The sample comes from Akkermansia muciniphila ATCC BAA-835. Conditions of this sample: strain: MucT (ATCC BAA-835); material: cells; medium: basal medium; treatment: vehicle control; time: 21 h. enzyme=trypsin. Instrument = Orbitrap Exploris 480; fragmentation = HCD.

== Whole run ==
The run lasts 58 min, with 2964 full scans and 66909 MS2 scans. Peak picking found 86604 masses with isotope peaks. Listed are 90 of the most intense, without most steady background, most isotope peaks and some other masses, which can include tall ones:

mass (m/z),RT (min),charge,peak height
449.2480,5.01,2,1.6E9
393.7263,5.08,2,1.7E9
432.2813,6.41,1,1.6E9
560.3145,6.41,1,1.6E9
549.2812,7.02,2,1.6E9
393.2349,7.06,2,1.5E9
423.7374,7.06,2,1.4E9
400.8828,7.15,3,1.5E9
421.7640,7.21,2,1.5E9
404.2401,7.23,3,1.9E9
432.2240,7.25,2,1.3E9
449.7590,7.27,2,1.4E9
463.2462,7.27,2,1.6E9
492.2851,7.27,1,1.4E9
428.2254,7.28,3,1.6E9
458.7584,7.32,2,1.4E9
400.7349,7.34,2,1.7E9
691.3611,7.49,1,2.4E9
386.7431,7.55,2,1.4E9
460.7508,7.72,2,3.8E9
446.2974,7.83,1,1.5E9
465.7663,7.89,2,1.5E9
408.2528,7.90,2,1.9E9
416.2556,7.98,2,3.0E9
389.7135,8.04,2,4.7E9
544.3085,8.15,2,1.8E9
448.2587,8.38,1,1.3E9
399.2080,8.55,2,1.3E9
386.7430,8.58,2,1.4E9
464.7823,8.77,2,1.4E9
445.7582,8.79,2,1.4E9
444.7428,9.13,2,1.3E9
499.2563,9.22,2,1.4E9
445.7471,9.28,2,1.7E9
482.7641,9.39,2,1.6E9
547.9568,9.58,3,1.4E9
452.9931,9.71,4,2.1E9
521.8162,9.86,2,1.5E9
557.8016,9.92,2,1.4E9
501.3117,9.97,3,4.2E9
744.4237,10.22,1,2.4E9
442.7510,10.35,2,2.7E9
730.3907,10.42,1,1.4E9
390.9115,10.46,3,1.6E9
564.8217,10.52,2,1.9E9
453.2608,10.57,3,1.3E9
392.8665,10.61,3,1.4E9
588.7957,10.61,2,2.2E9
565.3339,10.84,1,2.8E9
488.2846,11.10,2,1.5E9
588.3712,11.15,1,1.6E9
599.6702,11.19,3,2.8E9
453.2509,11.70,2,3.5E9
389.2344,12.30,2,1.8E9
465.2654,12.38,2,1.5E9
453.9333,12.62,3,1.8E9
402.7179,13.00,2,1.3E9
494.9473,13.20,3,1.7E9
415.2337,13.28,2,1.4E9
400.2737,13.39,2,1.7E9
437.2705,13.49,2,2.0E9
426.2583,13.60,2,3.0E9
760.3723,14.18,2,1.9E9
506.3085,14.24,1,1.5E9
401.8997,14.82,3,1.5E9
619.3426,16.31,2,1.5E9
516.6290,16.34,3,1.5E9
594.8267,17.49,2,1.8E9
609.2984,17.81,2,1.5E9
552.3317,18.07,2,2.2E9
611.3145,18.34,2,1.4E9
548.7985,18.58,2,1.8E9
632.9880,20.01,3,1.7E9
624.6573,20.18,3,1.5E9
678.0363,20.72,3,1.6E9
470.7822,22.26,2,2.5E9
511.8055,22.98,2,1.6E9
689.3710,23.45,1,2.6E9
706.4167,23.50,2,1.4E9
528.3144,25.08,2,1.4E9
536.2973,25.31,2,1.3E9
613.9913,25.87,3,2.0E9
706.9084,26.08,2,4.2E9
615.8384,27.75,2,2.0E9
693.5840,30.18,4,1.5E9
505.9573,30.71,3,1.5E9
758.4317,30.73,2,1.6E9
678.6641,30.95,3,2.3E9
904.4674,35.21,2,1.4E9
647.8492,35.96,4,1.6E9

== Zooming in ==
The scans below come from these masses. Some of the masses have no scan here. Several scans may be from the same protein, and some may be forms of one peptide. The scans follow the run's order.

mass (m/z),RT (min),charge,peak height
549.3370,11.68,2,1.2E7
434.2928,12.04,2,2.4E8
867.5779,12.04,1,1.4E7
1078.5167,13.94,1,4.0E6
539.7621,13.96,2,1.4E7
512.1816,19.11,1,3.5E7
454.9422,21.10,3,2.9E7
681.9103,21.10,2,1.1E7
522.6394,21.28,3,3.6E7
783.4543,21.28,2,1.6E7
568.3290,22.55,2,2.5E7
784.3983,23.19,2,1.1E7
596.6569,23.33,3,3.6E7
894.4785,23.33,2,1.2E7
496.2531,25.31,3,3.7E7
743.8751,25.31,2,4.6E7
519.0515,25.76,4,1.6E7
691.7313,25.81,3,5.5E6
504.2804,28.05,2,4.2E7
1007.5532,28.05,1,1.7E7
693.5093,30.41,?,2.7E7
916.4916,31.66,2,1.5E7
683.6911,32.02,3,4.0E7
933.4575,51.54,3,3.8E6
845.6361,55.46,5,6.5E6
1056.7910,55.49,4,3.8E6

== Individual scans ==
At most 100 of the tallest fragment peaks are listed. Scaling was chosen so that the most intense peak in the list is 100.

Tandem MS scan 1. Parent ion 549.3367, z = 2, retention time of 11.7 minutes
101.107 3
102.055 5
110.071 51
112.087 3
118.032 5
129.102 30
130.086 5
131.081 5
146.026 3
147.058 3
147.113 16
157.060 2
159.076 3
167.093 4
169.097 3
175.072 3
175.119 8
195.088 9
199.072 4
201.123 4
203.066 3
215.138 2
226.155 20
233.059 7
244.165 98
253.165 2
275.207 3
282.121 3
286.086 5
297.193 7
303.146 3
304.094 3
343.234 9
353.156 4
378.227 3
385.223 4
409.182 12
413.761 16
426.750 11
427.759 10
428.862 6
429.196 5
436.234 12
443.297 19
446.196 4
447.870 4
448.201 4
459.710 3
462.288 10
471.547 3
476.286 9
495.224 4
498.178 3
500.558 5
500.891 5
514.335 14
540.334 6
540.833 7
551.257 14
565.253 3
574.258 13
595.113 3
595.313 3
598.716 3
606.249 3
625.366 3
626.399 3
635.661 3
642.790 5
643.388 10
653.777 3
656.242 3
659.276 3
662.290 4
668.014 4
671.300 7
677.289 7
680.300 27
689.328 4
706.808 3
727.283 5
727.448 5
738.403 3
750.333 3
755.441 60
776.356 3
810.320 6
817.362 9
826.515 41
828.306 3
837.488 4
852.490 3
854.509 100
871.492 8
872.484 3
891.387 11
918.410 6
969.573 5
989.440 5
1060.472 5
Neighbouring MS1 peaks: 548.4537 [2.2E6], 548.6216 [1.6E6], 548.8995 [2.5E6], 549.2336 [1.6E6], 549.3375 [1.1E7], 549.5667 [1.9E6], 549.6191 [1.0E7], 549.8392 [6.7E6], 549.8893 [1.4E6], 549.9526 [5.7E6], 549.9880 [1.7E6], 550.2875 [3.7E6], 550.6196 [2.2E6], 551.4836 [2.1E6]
Annotated peaks:
| m/z | ion |
|---|---|
| 101.107 | imm. K |
| 102.055 | imm. E |
| 112.087 | imm. R-NH3 |
| 129.102 | y1-H2O |
| 130.086 | y1-NH3 |
| 147.113 | y1 |
| 226.155 | y2-H2O |
| 244.165 | y2 |
| 253.165 | b2-NH3 |
| 343.234 | y3 |
| 378.227 | b6 2+ |
| 385.223 | b3 |
| 427.759 | b7 2+ |
| 476.286 | b8 2+ |
| 540.334 | p-H2O 2+ |
| 540.833 | p-H2O 2+ M+1 |
| 626.399 | b5 |
| 727.448 | a6 |
| 755.441 | b6 |
| 826.515 | a7 |
| 837.488 | b7-NH3 |
| 854.509 | b7 |
Possible peptides:
1) LRDKLEVPK: near certain, 99%

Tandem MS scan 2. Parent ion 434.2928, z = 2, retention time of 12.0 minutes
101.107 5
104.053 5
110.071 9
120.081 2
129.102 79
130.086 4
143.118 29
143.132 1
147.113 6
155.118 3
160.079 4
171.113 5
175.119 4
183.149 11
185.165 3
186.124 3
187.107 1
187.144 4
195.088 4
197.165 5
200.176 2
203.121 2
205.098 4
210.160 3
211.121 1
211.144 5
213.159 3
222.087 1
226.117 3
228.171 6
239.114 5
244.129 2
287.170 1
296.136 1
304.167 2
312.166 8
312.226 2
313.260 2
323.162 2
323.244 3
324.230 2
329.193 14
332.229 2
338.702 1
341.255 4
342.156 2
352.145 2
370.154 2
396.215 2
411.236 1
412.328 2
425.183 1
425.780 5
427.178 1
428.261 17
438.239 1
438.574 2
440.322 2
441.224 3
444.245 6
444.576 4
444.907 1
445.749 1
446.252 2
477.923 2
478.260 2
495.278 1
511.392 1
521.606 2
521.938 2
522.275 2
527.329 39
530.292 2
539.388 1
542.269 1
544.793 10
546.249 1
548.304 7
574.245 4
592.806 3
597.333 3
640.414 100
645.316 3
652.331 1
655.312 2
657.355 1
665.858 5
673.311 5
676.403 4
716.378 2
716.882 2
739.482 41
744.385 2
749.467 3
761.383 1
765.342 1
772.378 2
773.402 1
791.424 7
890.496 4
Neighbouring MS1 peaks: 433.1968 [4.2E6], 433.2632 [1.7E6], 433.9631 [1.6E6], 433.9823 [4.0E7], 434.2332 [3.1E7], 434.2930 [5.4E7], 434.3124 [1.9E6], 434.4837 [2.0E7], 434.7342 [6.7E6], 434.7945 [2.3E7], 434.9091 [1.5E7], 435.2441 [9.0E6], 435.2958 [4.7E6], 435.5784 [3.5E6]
Annotated peaks:
| m/z | ion |
|---|---|
| 101.107 | a1 |
| 175.119 | y1 |
| 185.165 | internal VI-CO |
| 200.176 | a2 |
| 210.160 | b2-H2O |
| 211.144 | b2-NH3 |
| 213.159 | internal VI |
| 228.171 | b2 |
| 312.166 | y3-NH3 |
| 312.226 | internal VIV |
| 313.260 | a3 |
| 323.244 | b3-H2O |
| 324.230 | b3-NH3 |
| 329.193 | y3 |
| 341.255 | b3 |
| 411.236 | y4-NH3 |
| 412.328 | a4 |
| 425.780 | p-NH3 2+ |
| 428.261 | y4 |
| 440.322 | b4 |
| 511.392 | a5 |
| 527.329 | y5 |
| 539.388 | b5 |
| 640.414 | y6 |
| 739.482 | y7 |
Possible peptides:
1) KVIVVPGR: near certain, 99%
Probable second peptide in the scan: AVMTHGFVVDKDTGKK (4+), giving y1 147.113, b2 171.113, y3 332.229, y5 548.304, y6 676.403, y7 791.424, y8 890.496

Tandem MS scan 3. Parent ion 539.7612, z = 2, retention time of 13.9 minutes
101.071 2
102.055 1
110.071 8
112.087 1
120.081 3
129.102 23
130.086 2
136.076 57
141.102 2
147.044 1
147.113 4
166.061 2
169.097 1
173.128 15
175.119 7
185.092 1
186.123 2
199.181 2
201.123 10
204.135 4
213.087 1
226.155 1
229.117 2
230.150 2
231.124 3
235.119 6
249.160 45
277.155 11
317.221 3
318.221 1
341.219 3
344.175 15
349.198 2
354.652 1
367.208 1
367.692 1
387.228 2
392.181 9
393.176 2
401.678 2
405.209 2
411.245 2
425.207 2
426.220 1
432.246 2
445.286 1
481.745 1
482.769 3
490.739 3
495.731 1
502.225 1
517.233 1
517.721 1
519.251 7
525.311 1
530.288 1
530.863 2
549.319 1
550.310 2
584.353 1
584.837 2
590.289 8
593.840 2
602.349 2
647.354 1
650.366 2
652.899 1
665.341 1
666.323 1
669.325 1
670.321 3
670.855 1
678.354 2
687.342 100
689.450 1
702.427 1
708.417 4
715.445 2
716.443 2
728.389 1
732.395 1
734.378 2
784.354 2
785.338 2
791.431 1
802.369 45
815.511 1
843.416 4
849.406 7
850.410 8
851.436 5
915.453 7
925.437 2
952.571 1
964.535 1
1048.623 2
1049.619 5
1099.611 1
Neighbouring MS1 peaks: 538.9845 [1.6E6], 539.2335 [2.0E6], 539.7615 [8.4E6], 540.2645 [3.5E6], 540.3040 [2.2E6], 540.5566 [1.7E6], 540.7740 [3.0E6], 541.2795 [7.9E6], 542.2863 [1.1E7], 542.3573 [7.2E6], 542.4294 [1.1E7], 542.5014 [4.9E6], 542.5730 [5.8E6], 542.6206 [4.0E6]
Annotated peaks:
| m/z | ion |
|---|---|
| 102.055 | imm. E |
| 112.087 | imm. R-NH3 |
| 136.076 | imm. Y |
| 141.102 | internal PA-CO |
| 169.097 | internal PA |
| 175.119 | y1 |
| 185.092 | internal DP-CO |
| 201.123 | internal LD-CO |
| 213.087 | internal DP |
| 229.117 | internal LD |
| 249.160 | a2 |
| 277.155 | b2 |
| 344.175 | y6 2+ |
| 392.181 | b3 |
| 393.176 | y7-NH3 2+ |
| 405.209 | y3 |
| 502.225 | y4-NH3 |
| 519.251 | y4 |
| 590.289 | y5 |
| 669.325 | y6-H2O |
| 670.321 | y6-NH3 |
| 687.342 | y6 |
| 784.354 | y7-H2O |
| 785.338 | y7-NH3 |
| 802.369 | y7 |
| 915.453 | y8 |
Possible peptides:
1) YLDPANTER: near certain, 99%

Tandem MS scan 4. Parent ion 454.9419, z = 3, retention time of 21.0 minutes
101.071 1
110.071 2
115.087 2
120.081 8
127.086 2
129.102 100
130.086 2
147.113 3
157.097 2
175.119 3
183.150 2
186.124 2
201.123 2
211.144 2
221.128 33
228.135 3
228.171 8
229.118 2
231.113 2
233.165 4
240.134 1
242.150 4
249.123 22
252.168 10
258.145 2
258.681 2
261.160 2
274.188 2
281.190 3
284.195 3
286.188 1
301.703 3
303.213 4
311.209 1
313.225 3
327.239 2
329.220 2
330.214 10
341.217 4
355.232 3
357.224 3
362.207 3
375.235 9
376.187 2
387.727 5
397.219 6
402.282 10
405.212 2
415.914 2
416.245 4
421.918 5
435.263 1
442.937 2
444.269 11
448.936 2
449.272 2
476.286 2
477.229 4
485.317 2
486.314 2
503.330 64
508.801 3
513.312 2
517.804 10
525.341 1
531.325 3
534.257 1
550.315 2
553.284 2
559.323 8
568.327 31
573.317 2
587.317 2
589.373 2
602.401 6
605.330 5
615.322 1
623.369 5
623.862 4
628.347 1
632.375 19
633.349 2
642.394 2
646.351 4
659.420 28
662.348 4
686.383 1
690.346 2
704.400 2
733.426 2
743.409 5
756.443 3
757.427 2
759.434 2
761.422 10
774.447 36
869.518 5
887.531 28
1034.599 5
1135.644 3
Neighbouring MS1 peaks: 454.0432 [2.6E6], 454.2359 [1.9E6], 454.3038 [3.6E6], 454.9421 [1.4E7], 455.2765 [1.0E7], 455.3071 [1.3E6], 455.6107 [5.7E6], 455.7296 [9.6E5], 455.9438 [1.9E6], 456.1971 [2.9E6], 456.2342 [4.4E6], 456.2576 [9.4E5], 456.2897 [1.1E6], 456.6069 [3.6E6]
Annotated peaks:
| m/z | ion |
|---|---|
| 120.081 | imm. F |
| 129.102 | y1-H2O |
| 130.086 | y1-NH3 |
| 147.113 | y1 |
| 157.097 | internal GV |
| 201.123 | internal VT |
| 211.144 | b2-NH3 |
| 221.128 | internal TF-CO |
| 228.171 | b2 |
| 229.118 | internal LD |
| 231.113 | internal TF-H2O |
| 233.165 | internal FL-CO |
| 240.134 | internal GVT-H2O |
| 249.123 | internal TF |
| 252.168 | y4 2+ |
| 258.145 | internal GVT |
| 261.160 | internal FL |
| 286.188 | y2-NH3 |
| 301.703 | y5 2+ |
| 303.213 | y2 |
| 311.209 | b3-H2O |
| 329.220 | b3 |
| 330.214 | y6 2+ |
| 357.224 | internal TVR |
| 362.207 | internal TFL |
| 376.187 | internal FLD |
| 387.727 | y7 2+ |
| 402.282 | y3 |
| 421.918 | y11 3+ |
| 435.263 | y8-H2O 2+ |
| 444.269 | y8 2+ |
| 448.936 | p-H2O 3+ |
| 449.272 | p-H2O 3+ M+1 |
| 476.286 | b4 |
| 485.317 | y4-H2O |
| 503.330 | y4 |
| 508.801 | y9-H2O 2+ |
| 517.804 | y9 2+ |
| 559.323 | y10-H2O 2+ |
| 568.327 | y10 2+ |
| 589.373 | b5 |
| 602.401 | y5 |
| 623.369 | y11-H2O 2+ |
| 623.862 | y11-NH3 2+ |
| 632.375 | y11 2+ |
| 642.394 | y6-NH3 |
| 659.420 | y6 |
| 686.383 | b6-H2O |
| 704.400 | b6 |
| 733.426 | a7 |
| 743.409 | b7-H2O |
| 756.443 | y7-H2O |
| 757.427 | y7-NH3 |
| 761.422 | b7 |
| 774.447 | y7 |
| 869.518 | y8-H2O |
| 887.531 | y8 |
| 1034.599 | y9 |
| 1135.644 | y10 |
Possible peptides:
1) VKTFLDGVTVRK: near certain, 99%

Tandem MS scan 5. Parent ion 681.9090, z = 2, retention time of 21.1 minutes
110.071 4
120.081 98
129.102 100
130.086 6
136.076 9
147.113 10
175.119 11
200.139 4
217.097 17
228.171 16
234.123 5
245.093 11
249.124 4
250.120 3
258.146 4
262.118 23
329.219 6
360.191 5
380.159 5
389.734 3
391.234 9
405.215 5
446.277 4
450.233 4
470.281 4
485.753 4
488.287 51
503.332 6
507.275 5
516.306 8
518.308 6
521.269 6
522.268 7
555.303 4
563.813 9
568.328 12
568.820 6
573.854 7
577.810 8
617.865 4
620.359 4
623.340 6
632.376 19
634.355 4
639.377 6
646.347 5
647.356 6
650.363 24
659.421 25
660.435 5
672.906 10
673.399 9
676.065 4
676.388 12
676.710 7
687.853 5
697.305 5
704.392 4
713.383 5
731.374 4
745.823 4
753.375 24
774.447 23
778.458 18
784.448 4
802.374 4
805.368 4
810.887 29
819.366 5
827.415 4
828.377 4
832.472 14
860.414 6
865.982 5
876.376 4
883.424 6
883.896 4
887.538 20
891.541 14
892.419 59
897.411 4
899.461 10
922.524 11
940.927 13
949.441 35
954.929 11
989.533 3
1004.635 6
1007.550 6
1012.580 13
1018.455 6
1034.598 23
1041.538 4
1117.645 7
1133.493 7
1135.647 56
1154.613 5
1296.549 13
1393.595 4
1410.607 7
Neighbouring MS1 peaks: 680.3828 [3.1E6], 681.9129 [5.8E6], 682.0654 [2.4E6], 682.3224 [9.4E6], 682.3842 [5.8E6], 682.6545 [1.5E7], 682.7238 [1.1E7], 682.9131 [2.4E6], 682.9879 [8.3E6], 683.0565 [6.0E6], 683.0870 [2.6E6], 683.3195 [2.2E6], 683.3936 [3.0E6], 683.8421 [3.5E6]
Same neutral mass as scan 4, in a different charge state and at about the same time. Recurring here: scan 4's y4, y6, y7, y8, y9, y10, y10 2+ and y11 2+.
Annotated peaks:
| m/z | ion |
|---|---|
| 120.081 | imm. F |
| 129.102 | y1-H2O |
| 130.086 | y1-NH3 |
| 147.113 | y1 |
| 228.171 | b2 |
| 258.146 | internal GVT |
| 329.219 | b3 |
| 503.332 | y4 |
| 568.328 | y10 2+ |
| 632.376 | y11 2+ |
| 659.421 | y6 |
| 672.906 | p-H2O 2+ |
| 673.399 | p-NH3 2+ |
| 704.392 | b6 |
| 774.447 | y7 |
| 887.538 | y8 |
| 1034.598 | y9 |
| 1117.645 | y10-H2O |
| 1135.647 | y10 |
Possible peptides:
1) VKTFLDGVTVRK: near certain, 99%
Probable second peptide in the scan: FNYDMERTKENEPPFK (3+), giving b2 262.118, y3 391.234, y4 488.287, y6 731.374, y7 860.414

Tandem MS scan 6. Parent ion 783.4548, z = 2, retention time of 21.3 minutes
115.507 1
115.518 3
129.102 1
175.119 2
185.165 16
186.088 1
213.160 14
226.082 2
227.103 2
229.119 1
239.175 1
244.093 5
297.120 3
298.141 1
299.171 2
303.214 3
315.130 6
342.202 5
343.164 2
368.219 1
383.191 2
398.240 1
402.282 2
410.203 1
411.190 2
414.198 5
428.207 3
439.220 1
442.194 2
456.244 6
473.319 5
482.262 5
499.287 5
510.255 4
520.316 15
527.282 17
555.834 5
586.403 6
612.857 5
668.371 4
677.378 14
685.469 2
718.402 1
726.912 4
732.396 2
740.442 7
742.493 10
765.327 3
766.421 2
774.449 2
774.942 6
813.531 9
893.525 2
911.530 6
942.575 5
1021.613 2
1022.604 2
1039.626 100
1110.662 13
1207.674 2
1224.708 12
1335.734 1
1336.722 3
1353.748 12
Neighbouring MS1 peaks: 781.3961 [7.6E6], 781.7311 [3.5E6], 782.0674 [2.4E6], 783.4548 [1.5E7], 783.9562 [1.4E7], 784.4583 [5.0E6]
Annotated peaks:
| m/z | ion |
|---|---|
| 129.102 | y1-H2O |
| 185.165 | a2 |
| 186.088 | internal NA |
| 213.160 | b2 |
| 226.082 | internal EN-H2O |
| 227.103 | internal PE |
| 229.119 | internal VE |
| 244.093 | internal EN |
| 297.120 | internal ENA-H2O |
| 298.141 | internal APE |
| 303.214 | y2 |
| 315.130 | internal ENA |
| 342.202 | b3 |
| 402.282 | y3 |
| 414.198 | internal VENA |
| 439.220 | b4-NH3 |
| 456.244 | b4 |
| 473.319 | y4 |
| 499.287 | a5 |
| 510.255 | b5-NH3 |
| 520.316 | y10 2+ |
| 527.282 | b5 |
| 555.834 | y11 2+ |
| 586.403 | y5 |
| 612.857 | y12 2+ |
| 668.371 | y13-H2O 2+ |
| 677.378 | y13 2+ |
| 685.469 | y6 |
| 718.402 | y14-NH3 2+ |
| 726.912 | y14 2+ |
| 742.493 | y7 |
| 774.449 | p-H2O 2+ |
| 774.942 | p-NH3 2+ |
| 813.531 | y8 |
| 942.575 | y9 |
| 1021.613 | y10-H2O |
| 1022.604 | y10-NH3 |
| 1039.626 | y10 |
| 1110.662 | y11 |
| 1207.674 | y12-NH3 |
| 1224.708 | y12 |
| 1335.734 | y13-H2O |
| 1336.722 | y13-NH3 |
| 1353.748 | y13 |
Possible peptides:
1) LVENAPEAGVLAVRK: near certain, 99%

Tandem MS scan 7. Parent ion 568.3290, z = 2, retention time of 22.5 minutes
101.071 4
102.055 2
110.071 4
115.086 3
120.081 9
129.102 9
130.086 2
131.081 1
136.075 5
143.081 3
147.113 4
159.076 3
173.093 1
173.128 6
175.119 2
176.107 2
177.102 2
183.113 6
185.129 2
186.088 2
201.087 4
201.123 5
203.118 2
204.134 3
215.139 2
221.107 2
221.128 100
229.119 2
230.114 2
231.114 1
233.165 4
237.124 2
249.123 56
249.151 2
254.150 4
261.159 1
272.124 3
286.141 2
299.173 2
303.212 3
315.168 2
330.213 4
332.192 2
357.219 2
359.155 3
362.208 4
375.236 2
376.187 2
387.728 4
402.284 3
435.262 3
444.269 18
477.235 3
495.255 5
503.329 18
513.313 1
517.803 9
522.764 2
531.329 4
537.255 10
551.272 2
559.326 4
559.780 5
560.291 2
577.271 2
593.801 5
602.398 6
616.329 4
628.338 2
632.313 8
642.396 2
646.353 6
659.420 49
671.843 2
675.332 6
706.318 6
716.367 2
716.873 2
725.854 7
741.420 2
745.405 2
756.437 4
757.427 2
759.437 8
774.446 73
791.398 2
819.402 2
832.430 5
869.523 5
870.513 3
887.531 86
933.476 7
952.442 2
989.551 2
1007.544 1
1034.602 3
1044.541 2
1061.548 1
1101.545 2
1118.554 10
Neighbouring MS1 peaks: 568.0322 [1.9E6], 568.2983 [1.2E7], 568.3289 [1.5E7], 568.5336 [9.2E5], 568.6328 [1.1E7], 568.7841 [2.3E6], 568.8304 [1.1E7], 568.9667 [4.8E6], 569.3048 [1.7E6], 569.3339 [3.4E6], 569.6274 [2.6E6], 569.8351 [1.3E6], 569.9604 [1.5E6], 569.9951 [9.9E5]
Relative to scan 5, the neutral mass is about 227.16 Da lighter. Recurring here: that scan's y1, y4, y6, y7, y8 and y9. Shifted by that mass: scan 5's b6 to 477.235 (b4 here).
Annotated peaks:
| m/z | ion |
|---|---|
| 120.081 | imm. F |
| 129.102 | y1-H2O |
| 130.086 | y1-NH3 |
| 147.113 | y1 |
| 221.128 | a2 |
| 229.119 | internal LD |
| 231.114 | b2-H2O |
| 233.165 | internal FL-CO |
| 249.123 | b2 |
| 261.159 | internal FL |
| 272.124 | internal DGV |
| 286.141 | internal LDG |
| 303.212 | y2 |
| 330.213 | y6 2+ |
| 362.208 | b3 |
| 376.187 | internal FLD |
| 387.728 | y7 2+ |
| 402.284 | y3 |
| 435.262 | y8-H2O 2+ |
| 444.269 | y8 2+ |
| 477.235 | b4 |
| 503.329 | y4 |
| 517.803 | y9 2+ |
| 559.326 | p-H2O 2+ |
| 602.398 | y5 |
| 642.396 | y6-NH3 |
| 659.420 | y6 |
| 716.367 | b7-H2O |
| 756.437 | y7-H2O |
| 757.427 | y7-NH3 |
| 774.446 | y7 |
| 869.523 | y8-H2O |
| 887.531 | y8 |
| 1034.602 | y9 |
Possible peptides:
1) TFLDGVTVRK: near certain, 99%
Probable second peptide in the scan: LSAAELGQTSIHYQGK (3+), giving b2 201.123, y2 204.134, y3 332.192, y4 495.255, y5 632.313, y7 832.430, y8 933.476, y10 1118.554

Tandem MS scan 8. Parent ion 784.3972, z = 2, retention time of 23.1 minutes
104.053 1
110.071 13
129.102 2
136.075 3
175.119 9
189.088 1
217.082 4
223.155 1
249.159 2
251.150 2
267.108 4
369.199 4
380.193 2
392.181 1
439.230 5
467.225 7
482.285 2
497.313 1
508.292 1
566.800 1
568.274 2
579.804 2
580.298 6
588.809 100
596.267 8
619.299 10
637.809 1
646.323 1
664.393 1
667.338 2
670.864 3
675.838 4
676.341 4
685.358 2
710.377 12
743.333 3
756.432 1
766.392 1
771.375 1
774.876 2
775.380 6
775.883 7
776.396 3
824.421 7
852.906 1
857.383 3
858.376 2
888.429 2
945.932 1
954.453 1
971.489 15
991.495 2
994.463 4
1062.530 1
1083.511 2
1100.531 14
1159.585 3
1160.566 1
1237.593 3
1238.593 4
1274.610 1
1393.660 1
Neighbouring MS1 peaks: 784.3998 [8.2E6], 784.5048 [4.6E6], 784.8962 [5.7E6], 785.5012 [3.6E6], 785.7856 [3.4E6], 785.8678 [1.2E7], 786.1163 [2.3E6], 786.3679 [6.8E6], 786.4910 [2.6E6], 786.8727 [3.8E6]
Against scan 3, the neutral mass is about 489.27 Da heavier. The peaks in common include scan 3's b3 and y1. Moved by the same mass, divided by the ion's charge: that scan's y6 2+ to 588.809 (y10 2+ here).
Annotated peaks:
| m/z | ion |
|---|---|
| 136.075 | imm. Y |
| 175.119 | y1 |
| 249.159 | a2 |
| 392.181 | b3 |
| 439.230 | y7-NH3 2+ |
| 508.292 | y4 |
| 579.804 | y10-H2O 2+ |
| 580.298 | y10-NH3 2+ |
| 588.809 | y10 2+ |
| 637.809 | y11-NH3 2+ |
| 646.323 | y11 2+ |
| 664.393 | y5 |
| 775.380 | p-H2O 2+ |
| 775.883 | p-NH3 2+ |
| 776.396 | y6-NH3 |
| 991.495 | y8-NH3 |
| 1062.530 | y9-NH3 |
| 1159.585 | y10-NH3 |
| 1274.610 | y11-NH3 |
| 1393.660 | b12 |
Possible peptides:
1) YLDPANTERFVSR: likely, 80%

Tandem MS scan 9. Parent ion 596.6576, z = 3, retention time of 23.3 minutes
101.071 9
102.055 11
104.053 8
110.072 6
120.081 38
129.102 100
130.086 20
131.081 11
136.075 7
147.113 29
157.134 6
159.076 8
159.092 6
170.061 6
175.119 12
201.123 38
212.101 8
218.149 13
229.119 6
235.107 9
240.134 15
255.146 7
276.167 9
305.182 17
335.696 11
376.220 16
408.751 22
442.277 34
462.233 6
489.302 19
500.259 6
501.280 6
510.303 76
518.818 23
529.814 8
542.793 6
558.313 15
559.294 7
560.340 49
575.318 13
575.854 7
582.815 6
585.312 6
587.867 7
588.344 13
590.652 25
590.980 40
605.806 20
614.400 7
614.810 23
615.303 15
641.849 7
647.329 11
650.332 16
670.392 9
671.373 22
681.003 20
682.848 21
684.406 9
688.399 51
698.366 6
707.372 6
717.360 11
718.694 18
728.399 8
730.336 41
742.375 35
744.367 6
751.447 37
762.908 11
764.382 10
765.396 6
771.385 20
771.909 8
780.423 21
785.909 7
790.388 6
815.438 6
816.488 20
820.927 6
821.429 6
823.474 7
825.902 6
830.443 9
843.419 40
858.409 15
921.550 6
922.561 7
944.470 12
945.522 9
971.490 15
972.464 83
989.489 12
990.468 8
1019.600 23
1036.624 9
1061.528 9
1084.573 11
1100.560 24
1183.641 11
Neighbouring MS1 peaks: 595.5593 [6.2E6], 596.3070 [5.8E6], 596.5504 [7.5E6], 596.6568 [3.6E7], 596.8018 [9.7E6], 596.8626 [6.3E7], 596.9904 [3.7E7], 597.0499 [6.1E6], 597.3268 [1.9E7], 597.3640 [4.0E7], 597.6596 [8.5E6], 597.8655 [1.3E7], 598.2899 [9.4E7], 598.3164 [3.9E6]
Annotated peaks:
| m/z | ion |
|---|---|
| 101.071 | imm. Q |
| 102.055 | imm. E |
| 129.102 | y1-H2O |
| 130.086 | y1-NH3 |
| 131.081 | internal AS-CO |
| 147.113 | y1 |
| 159.076 | internal AS |
| 201.123 | a2 |
| 218.149 | y2 |
| 229.119 | b2 |
| 305.182 | y3 |
| 335.696 | y7-H2O 2+ |
| 376.220 | y4 |
| 408.751 | y8 2+ |
| 489.302 | y5 |
| 529.814 | y10 2+ |
| 558.313 | y15 3+ |
| 560.340 | y6 |
| 590.652 | p-H2O 3+ |
| 590.980 | p-NH3 3+ |
| 605.806 | b10-H2O 2+ |
| 614.810 | b10 2+ |
| 650.332 | b11 2+ |
| 670.392 | y7-H2O |
| 671.373 | y7-NH3 |
| 688.399 | y7 |
| 698.366 | b12-NH3 2+ |
| 728.399 | y13-NH3 2+ |
| 730.336 | b6 |
| 771.909 | y14-NH3 2+ |
| 780.423 | y14 2+ |
| 785.909 | b14 2+ |
| 816.488 | y8 |
| 821.429 | b15 2+ |
| 843.419 | b7 |
| 944.470 | a8 |
| 972.464 | b8 |
| 1100.560 | b9 |
Possible peptides:
1) DISREELEKQALASAK: near certain, 99%
Probable second peptide in the scan: FDGNAVVIIDKDNNPR (3+), giving y1 175.119, y4 500.259, y7 858.409, y8 971.490, y9 1084.573, y10 1183.641

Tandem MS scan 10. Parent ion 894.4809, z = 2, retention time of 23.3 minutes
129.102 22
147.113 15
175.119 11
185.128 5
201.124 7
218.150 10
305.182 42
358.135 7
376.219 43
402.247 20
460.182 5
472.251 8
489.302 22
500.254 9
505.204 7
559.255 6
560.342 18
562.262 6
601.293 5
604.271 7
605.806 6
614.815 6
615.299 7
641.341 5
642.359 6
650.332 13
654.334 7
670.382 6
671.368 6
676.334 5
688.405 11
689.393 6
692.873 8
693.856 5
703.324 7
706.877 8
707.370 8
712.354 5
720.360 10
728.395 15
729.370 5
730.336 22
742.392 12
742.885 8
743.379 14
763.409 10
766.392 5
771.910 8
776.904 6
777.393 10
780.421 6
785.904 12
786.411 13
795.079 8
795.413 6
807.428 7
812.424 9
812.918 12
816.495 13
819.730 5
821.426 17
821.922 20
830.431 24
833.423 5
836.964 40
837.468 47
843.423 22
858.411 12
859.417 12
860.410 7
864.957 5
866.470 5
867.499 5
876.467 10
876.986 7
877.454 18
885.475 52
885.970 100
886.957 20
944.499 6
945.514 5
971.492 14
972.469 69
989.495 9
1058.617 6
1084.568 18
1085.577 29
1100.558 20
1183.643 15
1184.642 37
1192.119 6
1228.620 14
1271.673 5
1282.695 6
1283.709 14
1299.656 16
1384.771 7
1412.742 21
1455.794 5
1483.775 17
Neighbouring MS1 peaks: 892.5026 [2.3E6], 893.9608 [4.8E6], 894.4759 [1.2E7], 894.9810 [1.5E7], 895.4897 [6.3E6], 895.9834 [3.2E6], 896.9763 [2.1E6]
Same neutral mass as scan 9, in a different charge state and at about the same time. Recurring here: that scan's y2, y3, y4, y5, y6, y7, y8 and y14 2+.
Annotated peaks:
| m/z | ion |
|---|---|
| 129.102 | y1-H2O |
| 147.113 | y1 |
| 185.128 | internal AL |
| 201.124 | a2 |
| 218.150 | y2 |
| 305.182 | y3 |
| 376.219 | y4 |
| 472.251 | b4 |
| 489.302 | y5 |
| 560.342 | y6 |
| 601.293 | b5 |
| 605.806 | b10-H2O 2+ |
| 614.815 | b10 2+ |
| 650.332 | b11 2+ |
| 670.382 | y7-H2O |
| 671.368 | y7-NH3 |
| 688.405 | y7 |
| 706.877 | b12 2+ |
| 728.395 | y13-NH3 2+ |
| 730.336 | b6 |
| 742.392 | b13 2+ |
| 771.910 | y14-NH3 2+ |
| 776.904 | b14-H2O 2+ |
| 777.393 | b14-NH3 2+ |
| 780.421 | y14 2+ |
| 785.904 | b14 2+ |
| 786.411 | b14 2+ M+1 |
| 812.424 | b15-H2O 2+ |
| 812.918 | b15-NH3 2+ |
| 816.495 | y8 |
| 821.426 | b15 2+ |
| 821.922 | b15 2+ M+1 |
| 836.964 | y15 2+ |
| 837.468 | y15 2+ M+1 |
| 843.423 | b7 |
| 885.475 | p-H2O 2+ |
| 885.970 | p-NH3 2+ |
| 972.469 | b8 |
| 1058.617 | y10 |
| 1100.558 | b9 |
| 1228.620 | b10 |
| 1299.656 | b11 |
| 1412.742 | b12 |
| 1455.794 | y13-NH3 |
| 1483.775 | b13 |
Possible peptides:
1) DISREELEKQALASAK: near certain, 99%
Probable second peptide in the scan: FDGNAVVIIDKDNNPR (2+), giving y1 175.119, y4 500.254, b5 505.204, b6 604.271, y6 743.379, y7 858.411, y8 971.492, y9 1084.568, y10 1183.643

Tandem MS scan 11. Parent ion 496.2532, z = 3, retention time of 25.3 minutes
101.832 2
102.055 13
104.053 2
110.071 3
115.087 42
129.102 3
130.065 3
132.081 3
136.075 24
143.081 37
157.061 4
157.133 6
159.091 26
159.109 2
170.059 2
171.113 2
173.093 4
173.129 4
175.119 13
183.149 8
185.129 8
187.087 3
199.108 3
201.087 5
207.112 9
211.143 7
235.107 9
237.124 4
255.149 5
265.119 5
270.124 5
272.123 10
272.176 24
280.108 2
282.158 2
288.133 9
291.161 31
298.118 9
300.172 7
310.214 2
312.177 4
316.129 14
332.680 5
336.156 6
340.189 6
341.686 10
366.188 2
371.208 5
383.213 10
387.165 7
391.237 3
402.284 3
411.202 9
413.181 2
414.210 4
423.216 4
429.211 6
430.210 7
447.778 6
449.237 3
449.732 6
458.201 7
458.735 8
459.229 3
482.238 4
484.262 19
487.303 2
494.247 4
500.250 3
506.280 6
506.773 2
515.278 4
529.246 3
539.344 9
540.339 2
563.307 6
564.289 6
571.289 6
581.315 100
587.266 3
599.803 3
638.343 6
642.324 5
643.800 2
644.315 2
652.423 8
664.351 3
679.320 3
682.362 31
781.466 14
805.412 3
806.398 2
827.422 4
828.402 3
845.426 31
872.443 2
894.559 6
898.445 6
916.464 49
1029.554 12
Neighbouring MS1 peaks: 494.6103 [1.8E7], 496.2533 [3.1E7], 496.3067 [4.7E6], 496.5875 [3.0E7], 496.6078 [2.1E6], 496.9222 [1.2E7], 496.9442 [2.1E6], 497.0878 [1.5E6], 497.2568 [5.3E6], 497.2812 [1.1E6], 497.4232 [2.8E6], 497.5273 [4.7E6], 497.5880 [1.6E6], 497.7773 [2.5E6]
Annotated peaks:
| m/z | ion |
|---|---|
| 102.055 | imm. E |
| 110.071 | imm. H |
| 115.087 | a2 |
| 136.075 | imm. Y |
| 143.081 | b2 |
| 157.133 | internal IA-CO |
| 159.091 | imm. W |
| 171.113 | internal TP-CO |
| 173.093 | internal TA |
| 175.119 | y1 |
| 185.129 | internal IA |
| 199.108 | internal TP |
| 201.087 | internal AE |
| 207.112 | internal AY-CO |
| 235.107 | internal AY |
| 237.124 | internal YT-CO |
| 265.119 | internal YT |
| 272.123 | b3 |
| 272.176 | internal WI-CO |
| 282.158 | y5-H2O 2+ |
| 288.133 | internal EW-CO |
| 291.161 | y5 2+ |
| 298.118 | internal EW-H2O |
| 300.172 | internal WI |
| 312.177 | y2 |
| 316.129 | internal EW |
| 332.680 | y6-H2O 2+ |
| 336.156 | internal AYT |
| 341.686 | y6 2+ |
| 366.188 | y3-NH3 |
| 371.208 | internal WIA |
| 383.213 | y3 |
| 387.165 | internal AEW |
| 411.202 | internal EWI-H2O |
| 414.210 | y7-H2O 2+ |
| 423.216 | y7 2+ |
| 429.211 | internal EWI |
| 430.210 | a4 |
| 449.237 | internal IAYT |
| 449.732 | y8-H2O 2+ |
| 458.201 | b4 |
| 458.735 | y8 2+ |
| 484.262 | y4 |
| 500.250 | internal AEWI |
| 515.278 | y9 2+ |
| 563.307 | y5-H2O |
| 564.289 | y5-NH3 |
| 571.289 | b5 |
| 581.315 | y5 |
| 599.803 | y10-NH3 2+ |
| 642.324 | b6 |
| 664.351 | y6-H2O |
| 682.362 | y6 |
| 827.422 | y7-H2O |
| 828.402 | y7-NH3 |
| 845.426 | y7 |
| 898.445 | y8-H2O |
| 916.464 | y8 |
| 1029.554 | y9 |
Possible peptides:
1) AAEWIAYTPTAHR: near certain, 99%

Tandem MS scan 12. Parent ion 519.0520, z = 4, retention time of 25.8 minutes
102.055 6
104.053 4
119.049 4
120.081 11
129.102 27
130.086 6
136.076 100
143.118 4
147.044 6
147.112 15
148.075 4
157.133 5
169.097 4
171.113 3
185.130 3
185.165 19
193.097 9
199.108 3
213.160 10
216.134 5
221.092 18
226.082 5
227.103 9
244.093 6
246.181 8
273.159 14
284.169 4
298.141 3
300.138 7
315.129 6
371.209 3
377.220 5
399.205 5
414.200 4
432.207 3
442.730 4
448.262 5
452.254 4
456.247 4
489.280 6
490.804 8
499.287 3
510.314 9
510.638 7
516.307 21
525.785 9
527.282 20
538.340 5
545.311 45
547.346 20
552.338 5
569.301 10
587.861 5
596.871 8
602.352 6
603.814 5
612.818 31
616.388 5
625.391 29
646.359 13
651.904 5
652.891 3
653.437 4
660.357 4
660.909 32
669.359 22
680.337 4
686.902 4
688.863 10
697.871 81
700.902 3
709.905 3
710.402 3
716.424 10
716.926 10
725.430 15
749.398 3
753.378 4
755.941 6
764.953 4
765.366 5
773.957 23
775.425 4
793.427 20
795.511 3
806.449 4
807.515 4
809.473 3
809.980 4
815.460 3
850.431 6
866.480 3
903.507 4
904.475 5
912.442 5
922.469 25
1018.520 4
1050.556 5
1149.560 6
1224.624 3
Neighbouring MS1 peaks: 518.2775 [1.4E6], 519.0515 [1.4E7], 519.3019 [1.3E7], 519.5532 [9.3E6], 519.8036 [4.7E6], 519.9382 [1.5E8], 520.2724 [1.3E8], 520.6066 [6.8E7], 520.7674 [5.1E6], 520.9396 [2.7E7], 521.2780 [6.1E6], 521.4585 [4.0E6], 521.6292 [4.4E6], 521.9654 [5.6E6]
Against scan 6, the neutral mass is about 507.28 Da heavier. Shared peaks include that scan's b2, b4 and b5. Moved by the same mass, divided by the ion's charge: scan 6's y10 2+ to 773.957 (y14 2+ here), y11 2+ to 809.473 (y15 2+ here).
Annotated peaks:
| m/z | ion |
|---|---|
| 102.055 | imm. E |
| 129.102 | y1-H2O |
| 130.086 | y1-NH3 |
| 147.112 | y1 |
| 185.165 | a2 |
| 213.160 | b2 |
| 284.169 | y2 |
| 298.141 | internal APE |
| 315.129 | internal ENA |
| 414.200 | internal VENA |
| 456.247 | b4 |
| 490.804 | y8 2+ |
| 499.287 | a5 |
| 516.307 | y14 3+ |
| 527.282 | b5 |
| 538.340 | y9-H2O 2+ |
| 547.346 | y9 2+ |
| 616.388 | y11-H2O 2+ |
| 625.391 | y11 2+ |
| 651.904 | y12-H2O 2+ |
| 660.909 | y12 2+ |
| 710.402 | b14 2+ |
| 716.424 | y13-H2O 2+ |
| 716.926 | y13-H2O 2+ M+1 |
| 725.430 | y13 2+ |
| 753.378 | b7 |
| 764.953 | y14-H2O 2+ |
| 773.957 | y14 2+ |
| 809.473 | y15 2+ |
| 809.980 | y15 2+ M+1 |
Possible peptides:
1) LVENAPEAGVLAVRKELHK: near certain, 99%
Probable second peptide in the scan: YGLSSKEFTPAMVK (3+), giving b2 221.092, y2 246.181, y3 377.220, y4 448.262, y5 545.311, y6 646.359, y7 793.427, b8 912.442, y8 922.469, y11 1224.624

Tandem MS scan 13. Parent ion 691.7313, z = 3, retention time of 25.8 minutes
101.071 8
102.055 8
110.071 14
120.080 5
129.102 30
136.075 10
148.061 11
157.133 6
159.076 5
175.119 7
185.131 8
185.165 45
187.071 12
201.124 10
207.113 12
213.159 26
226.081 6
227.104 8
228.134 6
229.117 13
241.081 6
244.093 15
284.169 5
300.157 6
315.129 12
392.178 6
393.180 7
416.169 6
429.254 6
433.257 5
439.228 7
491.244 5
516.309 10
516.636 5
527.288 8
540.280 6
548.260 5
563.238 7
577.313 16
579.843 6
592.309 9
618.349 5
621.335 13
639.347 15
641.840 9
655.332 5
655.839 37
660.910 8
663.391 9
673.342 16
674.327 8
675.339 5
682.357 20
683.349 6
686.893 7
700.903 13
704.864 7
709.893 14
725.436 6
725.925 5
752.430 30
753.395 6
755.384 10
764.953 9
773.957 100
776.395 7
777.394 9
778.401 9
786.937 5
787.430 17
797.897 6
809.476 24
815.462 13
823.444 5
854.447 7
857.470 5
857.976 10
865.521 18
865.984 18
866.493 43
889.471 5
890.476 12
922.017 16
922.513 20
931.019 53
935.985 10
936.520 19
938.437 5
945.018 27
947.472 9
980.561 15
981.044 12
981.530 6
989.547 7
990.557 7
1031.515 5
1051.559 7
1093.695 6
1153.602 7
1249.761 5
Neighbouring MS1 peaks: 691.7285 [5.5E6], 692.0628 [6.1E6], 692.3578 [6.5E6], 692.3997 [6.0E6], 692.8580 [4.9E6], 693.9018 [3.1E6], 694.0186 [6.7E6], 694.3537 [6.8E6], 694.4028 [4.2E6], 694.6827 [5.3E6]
The same neutral mass as scan 12, at another charge and at about the same time. The peaks in common include scan 12's b2, b5, y2, y12 2+, y13 2+, y14 2+ and y15 2+.
Annotated peaks:
| m/z | ion |
|---|---|
| 102.055 | imm. E |
| 110.071 | imm. H |
| 129.102 | y1-H2O |
| 185.165 | a2 |
| 213.159 | b2 |
| 228.134 | internal AGV |
| 284.169 | y2 |
| 315.129 | internal ENA |
| 527.288 | b5 |
| 660.910 | y12 2+ |
| 725.436 | y13 2+ |
| 764.953 | y14-H2O 2+ |
| 773.957 | y14 2+ |
| 809.476 | y15 2+ |
| 857.976 | y16-NH3 2+ |
| 866.493 | y16 2+ |
| 922.017 | y17-H2O 2+ |
| 922.513 | y17-NH3 2+ |
| 931.019 | y17 2+ |
| 980.561 | y18 2+ |
| 1093.695 | y9 |
| 1249.761 | y11 |
Possible peptides:
1) LVENAPEAGVLAVRKELHK: near certain, 99%
Probable second peptide in the scan: TSHITVILADQEG (2+), giving b4 439.228, b5 540.280, b6 639.347, b7 752.430, b8 865.521

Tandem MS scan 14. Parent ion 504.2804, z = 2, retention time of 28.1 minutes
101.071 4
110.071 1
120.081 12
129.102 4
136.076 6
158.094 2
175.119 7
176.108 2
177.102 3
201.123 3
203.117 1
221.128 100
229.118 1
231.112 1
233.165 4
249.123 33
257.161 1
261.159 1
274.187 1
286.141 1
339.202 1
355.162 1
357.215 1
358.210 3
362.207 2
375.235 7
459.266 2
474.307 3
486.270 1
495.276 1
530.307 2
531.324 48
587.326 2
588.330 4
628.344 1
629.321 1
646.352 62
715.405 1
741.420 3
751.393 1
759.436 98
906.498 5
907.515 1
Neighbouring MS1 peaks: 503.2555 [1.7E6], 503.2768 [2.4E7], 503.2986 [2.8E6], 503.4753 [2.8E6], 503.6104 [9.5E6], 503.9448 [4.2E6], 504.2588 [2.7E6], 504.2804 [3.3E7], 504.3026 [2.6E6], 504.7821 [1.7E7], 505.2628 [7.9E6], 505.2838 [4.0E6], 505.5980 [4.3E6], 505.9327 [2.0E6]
Compared with scan 7, this peptide measures about 128.10 Da lighter. Shared peaks include that scan's b2 and b3. Shifted by that mass: scan 7's y2 to 175.119 (y1 here), y3 to 274.187 (y2 here), y4 to 375.235 (y3 here), y5 to 474.307 (y4 here), y6 to 531.324 (y5 here).
Annotated peaks:
| m/z | ion |
|---|---|
| 120.081 | imm. F |
| 158.094 | y1-NH3 |
| 175.119 | y1 |
| 201.123 | internal VT |
| 221.128 | a2 |
| 229.118 | internal LD |
| 231.112 | b2-H2O |
| 233.165 | internal FL-CO |
| 249.123 | b2 |
| 257.161 | y2-NH3 |
| 261.159 | internal FL |
| 274.187 | y2 |
| 286.141 | internal LDG |
| 357.215 | internal GVTV |
| 358.210 | y3-NH3 |
| 362.207 | b3 |
| 375.235 | y3 |
| 474.307 | y4 |
| 495.276 | p-H2O 2+ |
| 531.324 | y5 |
| 628.344 | y6-H2O |
| 629.321 | y6-NH3 |
| 646.352 | y6 |
| 741.420 | y7-H2O |
| 759.436 | y7 |
| 906.498 | y8 |
Possible peptides:
1) TFLDGVTVR: near certain, 99%

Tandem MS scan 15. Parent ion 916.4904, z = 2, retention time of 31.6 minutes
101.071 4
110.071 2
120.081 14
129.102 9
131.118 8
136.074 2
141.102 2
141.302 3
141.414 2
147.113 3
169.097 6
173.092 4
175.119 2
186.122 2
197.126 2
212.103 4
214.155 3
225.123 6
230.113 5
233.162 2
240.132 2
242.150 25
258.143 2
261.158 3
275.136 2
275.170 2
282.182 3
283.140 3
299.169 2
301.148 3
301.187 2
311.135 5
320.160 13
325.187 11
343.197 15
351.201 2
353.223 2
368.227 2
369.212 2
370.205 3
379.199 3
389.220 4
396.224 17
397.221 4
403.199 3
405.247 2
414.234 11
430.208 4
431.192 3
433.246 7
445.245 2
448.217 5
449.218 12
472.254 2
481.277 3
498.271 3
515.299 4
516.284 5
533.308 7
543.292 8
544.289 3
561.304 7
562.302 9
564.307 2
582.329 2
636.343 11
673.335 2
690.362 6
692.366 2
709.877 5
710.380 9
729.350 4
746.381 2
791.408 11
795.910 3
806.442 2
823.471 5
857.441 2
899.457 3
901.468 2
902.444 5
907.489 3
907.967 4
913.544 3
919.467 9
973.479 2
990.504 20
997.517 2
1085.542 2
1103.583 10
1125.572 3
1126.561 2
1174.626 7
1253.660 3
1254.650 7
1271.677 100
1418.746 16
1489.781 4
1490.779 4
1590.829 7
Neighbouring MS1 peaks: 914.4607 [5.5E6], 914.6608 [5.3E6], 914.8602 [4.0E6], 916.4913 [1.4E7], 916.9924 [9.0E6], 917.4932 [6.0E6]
Annotated peaks:
| m/z | ion |
|---|---|
| 101.071 | imm. Q |
| 120.081 | imm. F |
| 129.102 | y1-H2O |
| 141.102 | internal PA-CO |
| 147.113 | y1 |
| 169.097 | internal PA |
| 173.092 | internal TA |
| 212.103 | internal QT-H2O |
| 214.155 | a2 |
| 225.123 | b2-NH3 |
| 230.113 | internal QT |
| 242.150 | b2 |
| 258.143 | y2-NH3 |
| 275.170 | y2 |
| 282.182 | internal PAL |
| 283.140 | internal QTA-H2O |
| 301.148 | internal QTA |
| 320.160 | internal TAF |
| 325.187 | b3-H2O |
| 343.197 | b3 |
| 396.224 | b4-H2O |
| 414.234 | b4 |
| 448.217 | internal QTAF |
| 449.218 | y3 |
| 481.277 | internal PALAQ |
| 533.308 | a5 |
| 543.292 | b5-H2O |
| 544.289 | y4-H2O |
| 561.304 | b5 |
| 562.302 | y4 |
| 582.329 | internal PALAQT |
| 636.343 | y11 2+ |
| 673.335 | y5-NH3 |
| 690.362 | y5 |
| 709.877 | y12 2+ |
| 710.380 | y12 2+ M+1 |
| 791.408 | y6 |
| 902.444 | y7-NH3 |
| 907.489 | p-H2O 2+ |
| 919.467 | y7 |
| 973.479 | y8-NH3 |
| 990.504 | y8 |
| 1103.583 | y9 |
| 1174.626 | y10 |
| 1253.660 | b12-NH3 |
| 1254.650 | y11-NH3 |
| 1271.677 | y11 |
| 1418.746 | y12 |
| 1489.781 | y13 |
| 1490.779 | y13 M+1 |
| 1590.829 | y14 |
Possible peptides:
1) LQTAFPALAQTQLC(+71.04)QK: very likely, 90%

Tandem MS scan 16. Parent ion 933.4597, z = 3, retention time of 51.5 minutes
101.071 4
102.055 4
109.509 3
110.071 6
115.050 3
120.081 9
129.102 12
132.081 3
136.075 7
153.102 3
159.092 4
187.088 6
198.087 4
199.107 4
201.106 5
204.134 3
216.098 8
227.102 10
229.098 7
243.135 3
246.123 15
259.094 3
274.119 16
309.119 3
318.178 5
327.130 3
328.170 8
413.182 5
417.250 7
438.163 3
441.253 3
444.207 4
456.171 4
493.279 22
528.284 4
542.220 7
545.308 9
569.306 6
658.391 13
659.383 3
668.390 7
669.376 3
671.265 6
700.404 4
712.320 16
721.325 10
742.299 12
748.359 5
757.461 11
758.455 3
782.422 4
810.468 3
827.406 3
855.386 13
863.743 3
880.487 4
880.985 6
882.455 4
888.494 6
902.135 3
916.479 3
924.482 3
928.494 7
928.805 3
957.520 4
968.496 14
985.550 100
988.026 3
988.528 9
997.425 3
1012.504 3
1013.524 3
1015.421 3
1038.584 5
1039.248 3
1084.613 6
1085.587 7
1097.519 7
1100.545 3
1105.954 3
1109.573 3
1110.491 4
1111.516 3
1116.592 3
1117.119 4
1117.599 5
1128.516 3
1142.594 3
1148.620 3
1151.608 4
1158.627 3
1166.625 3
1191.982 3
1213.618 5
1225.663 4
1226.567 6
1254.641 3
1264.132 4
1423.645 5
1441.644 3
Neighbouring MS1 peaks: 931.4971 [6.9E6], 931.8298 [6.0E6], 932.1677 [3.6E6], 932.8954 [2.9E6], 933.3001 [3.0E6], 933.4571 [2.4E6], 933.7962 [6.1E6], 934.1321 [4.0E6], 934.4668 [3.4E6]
Annotated peaks:
| m/z | ion |
|---|---|
| 101.071 | imm. Q |
| 102.055 | imm. E |
| 129.102 | y1-H2O |
| 159.092 | imm. W |
| 204.134 | y2 |
| 246.123 | a2 |
| 274.119 | b2 |
| 318.178 | y3 |
| 328.170 | internal VPM |
| 413.182 | internal WPE |
| 417.250 | y4 |
| 441.253 | internal PMVI |
| 444.207 | internal ENTV |
| 493.279 | y9 2+ |
| 528.284 | y5-NH3 |
| 545.308 | y5 |
| 658.391 | y6 |
| 671.265 | internal PEWEE |
| 757.461 | y7 |
| 888.494 | y8 |
| 985.550 | y9 |
| 997.425 | b8-H2O |
| 1015.421 | b8 |
| 1084.613 | y10 |
| 1110.491 | b9-H2O |
| 1128.516 | b9 |
| 1254.641 | y22-NH3 2+ |
Possible peptides:
1) SWPEWEEALLEENTVPMVIQVNGK: near certain, 99%

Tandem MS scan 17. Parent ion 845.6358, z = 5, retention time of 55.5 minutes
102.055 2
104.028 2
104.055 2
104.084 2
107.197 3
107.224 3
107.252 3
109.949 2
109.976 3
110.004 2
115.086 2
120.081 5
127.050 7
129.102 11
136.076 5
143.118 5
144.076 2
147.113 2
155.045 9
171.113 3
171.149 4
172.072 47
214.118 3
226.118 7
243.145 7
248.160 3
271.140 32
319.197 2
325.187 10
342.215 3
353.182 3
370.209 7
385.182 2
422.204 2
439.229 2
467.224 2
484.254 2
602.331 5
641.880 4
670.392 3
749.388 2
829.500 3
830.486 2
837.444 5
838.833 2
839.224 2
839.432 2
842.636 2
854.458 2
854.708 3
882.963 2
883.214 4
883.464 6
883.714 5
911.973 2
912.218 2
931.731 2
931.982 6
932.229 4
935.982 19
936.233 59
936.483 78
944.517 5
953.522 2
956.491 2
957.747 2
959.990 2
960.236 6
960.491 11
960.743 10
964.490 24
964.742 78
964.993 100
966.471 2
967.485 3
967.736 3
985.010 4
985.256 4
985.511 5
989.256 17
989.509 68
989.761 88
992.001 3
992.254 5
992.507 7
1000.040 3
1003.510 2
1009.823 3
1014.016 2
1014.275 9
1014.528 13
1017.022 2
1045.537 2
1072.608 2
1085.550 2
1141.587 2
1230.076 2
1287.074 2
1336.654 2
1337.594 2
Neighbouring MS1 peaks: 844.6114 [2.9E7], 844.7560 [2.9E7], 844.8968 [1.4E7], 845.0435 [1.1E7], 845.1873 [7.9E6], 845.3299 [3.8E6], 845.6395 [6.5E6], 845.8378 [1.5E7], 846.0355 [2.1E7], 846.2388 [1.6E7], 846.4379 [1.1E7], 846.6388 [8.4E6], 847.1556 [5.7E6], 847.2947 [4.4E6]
Annotated peaks:
| m/z | ion |
|---|---|
| 102.055 | imm. E |
| 104.055 | imm. M |
| 120.081 | imm. F |
| 129.102 | y1-H2O |
| 136.076 | imm. Y |
| 144.076 | a2 |
| 147.113 | y1 |
| 155.045 | b2-NH3 |
| 172.072 | b2 |
| 243.145 | a3 |
| 248.160 | y2 |
| 271.140 | b3 |
| 319.197 | y3 |
| 342.215 | a4 |
| 353.182 | b4-NH3 |
| 370.209 | b4 |
| 467.224 | b5-NH3 |
| 484.254 | b5 |
| 602.331 | y5 |
| 641.880 | y11 2+ |
| 670.392 | y12 2+ |
| 829.500 | y7 |
| 837.444 | y21 3+ |
| 944.517 | y8 |
| 1072.608 | y9 |
Possible peptides:
1) GNVVNPDDIVREYGADSLRLYEMFMGPLKDVKPWATK: very likely, 90%

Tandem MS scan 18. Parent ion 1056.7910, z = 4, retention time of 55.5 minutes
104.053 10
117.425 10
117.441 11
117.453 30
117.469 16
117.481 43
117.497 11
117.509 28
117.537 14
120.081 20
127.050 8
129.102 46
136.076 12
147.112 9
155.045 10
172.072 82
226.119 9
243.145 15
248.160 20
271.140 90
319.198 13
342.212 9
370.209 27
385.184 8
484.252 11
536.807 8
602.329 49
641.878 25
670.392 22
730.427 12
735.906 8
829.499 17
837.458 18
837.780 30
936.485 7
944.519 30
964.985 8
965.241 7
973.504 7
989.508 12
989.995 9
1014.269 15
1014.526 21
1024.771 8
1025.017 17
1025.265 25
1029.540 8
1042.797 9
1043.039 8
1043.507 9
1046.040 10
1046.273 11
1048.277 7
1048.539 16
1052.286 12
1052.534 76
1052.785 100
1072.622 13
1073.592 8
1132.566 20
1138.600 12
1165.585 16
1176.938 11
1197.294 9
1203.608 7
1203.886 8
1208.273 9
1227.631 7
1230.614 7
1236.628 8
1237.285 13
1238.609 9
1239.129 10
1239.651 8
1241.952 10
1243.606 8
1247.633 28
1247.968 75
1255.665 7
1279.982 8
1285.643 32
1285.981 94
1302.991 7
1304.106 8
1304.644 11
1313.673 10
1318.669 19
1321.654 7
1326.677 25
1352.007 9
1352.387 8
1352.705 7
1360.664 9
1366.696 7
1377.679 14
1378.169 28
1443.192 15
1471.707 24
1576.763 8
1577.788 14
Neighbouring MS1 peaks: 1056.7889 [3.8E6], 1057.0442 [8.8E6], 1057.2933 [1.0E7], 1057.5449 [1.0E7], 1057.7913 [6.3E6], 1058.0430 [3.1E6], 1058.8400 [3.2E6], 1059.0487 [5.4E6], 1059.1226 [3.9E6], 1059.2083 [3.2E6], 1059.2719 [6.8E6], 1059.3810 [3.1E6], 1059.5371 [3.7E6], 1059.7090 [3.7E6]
The same neutral mass as scan 17, in a different charge state and at about the same time. Shared peaks include that scan's y3, y5, y7, y8, y9, y11 2+, y12 2+ and y21 3+.
Annotated peaks:
| m/z | ion |
|---|---|
| 104.053 | imm. M |
| 120.081 | imm. F |
| 129.102 | y1-H2O |
| 136.076 | imm. Y |
| 147.112 | y1 |
| 155.045 | b2-NH3 |
| 172.072 | b2 |
| 243.145 | a3 |
| 248.160 | y2 |
| 271.140 | b3 |
| 319.198 | y3 |
| 342.212 | a4 |
| 370.209 | b4 |
| 484.252 | b5 |
| 536.807 | y9 2+ |
| 602.329 | y5 |
| 641.878 | y11 2+ |
| 670.392 | y12 2+ |
| 730.427 | y6 |
| 735.906 | y13 2+ |
| 829.499 | y7 |
| 837.458 | y21 3+ |
| 944.519 | y8 |
| 1052.286 | p-H2O 4+ |
| 1052.534 | p-NH3 4+ |
| 1052.785 | p-NH3 4+ M+1 |
| 1072.622 | y9 |
| 1132.566 | b30 3+ |
| 1138.600 | y29 3+ |
| 1165.585 | b31 3+ |
| 1176.938 | y30 3+ |
| 1208.273 | b32 3+ |
| 1238.609 | b22 2+ |
| 1247.633 | y32 3+ |
| 1247.968 | y32 3+ M+1 |
| 1255.665 | y21 2+ |
| 1285.643 | y33 3+ |
| 1285.981 | y33 3+ M+1 |
| 1318.669 | y34 3+ |
| 1377.679 | b24 2+ |
| 1378.169 | b24 2+ M+1 |
| 1443.192 | b25 2+ |
| 1471.707 | b13 |
| 1576.763 | b28 2+ |
Possible peptides:
1) GNVVNPDDIVREYGADSLRLYEMFMGPLKDVKPWATK: near certain, 99%

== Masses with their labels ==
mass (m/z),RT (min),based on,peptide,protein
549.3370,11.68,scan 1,LRDKLEVPK,leuS
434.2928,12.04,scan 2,KVIVVPGR,leuS
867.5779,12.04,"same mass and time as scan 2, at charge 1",KVIVVPGR,leuS
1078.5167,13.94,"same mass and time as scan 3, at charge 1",YLDPANTER,leuS
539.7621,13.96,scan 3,YLDPANTER,leuS
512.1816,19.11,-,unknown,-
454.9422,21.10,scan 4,VKTFLDGVTVRK,leuS
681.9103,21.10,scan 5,VKTFLDGVTVRK,leuS
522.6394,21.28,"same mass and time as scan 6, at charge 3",LVENAPEAGVLAVRK,leuS
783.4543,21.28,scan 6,LVENAPEAGVLAVRK,leuS
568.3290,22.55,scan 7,TFLDGVTVRK,leuS
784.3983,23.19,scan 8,YLDPANTERFVSR (uncertain),"leuS, if the peptide is right"
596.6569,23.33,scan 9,DISREELEKQALASAK,leuS
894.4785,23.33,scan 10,DISREELEKQALASAK,leuS
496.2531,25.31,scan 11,AAEWIAYTPTAHR,leuS
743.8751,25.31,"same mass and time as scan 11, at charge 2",AAEWIAYTPTAHR,leuS
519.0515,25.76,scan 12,LVENAPEAGVLAVRKELHK,leuS
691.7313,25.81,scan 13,LVENAPEAGVLAVRKELHK,leuS
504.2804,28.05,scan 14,TFLDGVTVR,leuS
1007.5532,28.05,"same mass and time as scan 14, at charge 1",TFLDGVTVR,leuS
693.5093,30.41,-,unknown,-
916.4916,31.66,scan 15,LQTAFPALAQTQLC(+71.04)QK,leuS
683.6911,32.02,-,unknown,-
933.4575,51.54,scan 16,SWPEWEEALLEENTVPMVIQVNGK,leuS
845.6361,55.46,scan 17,GNVVNPDDIVREYGADSLRLYEMFMGPLKDVKPWATK,leuS
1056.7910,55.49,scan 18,GNVVNPDDIVREYGADSLRLYEMFMGPLKDVKPWATK,leuS

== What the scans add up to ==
- Scans 1, 2, 3, 4, 5, 6, 7, 9, 10, 11, 12, 13, 14, 15, 16, 17 and 18: 13 peptides of Leucine--tRNA ligase (leuS, B2UM29). These scans cover residues 505-517, 535-543, 621-657, 688-706 and 767-850 of its 857 residues. Scan 8 may belong here too.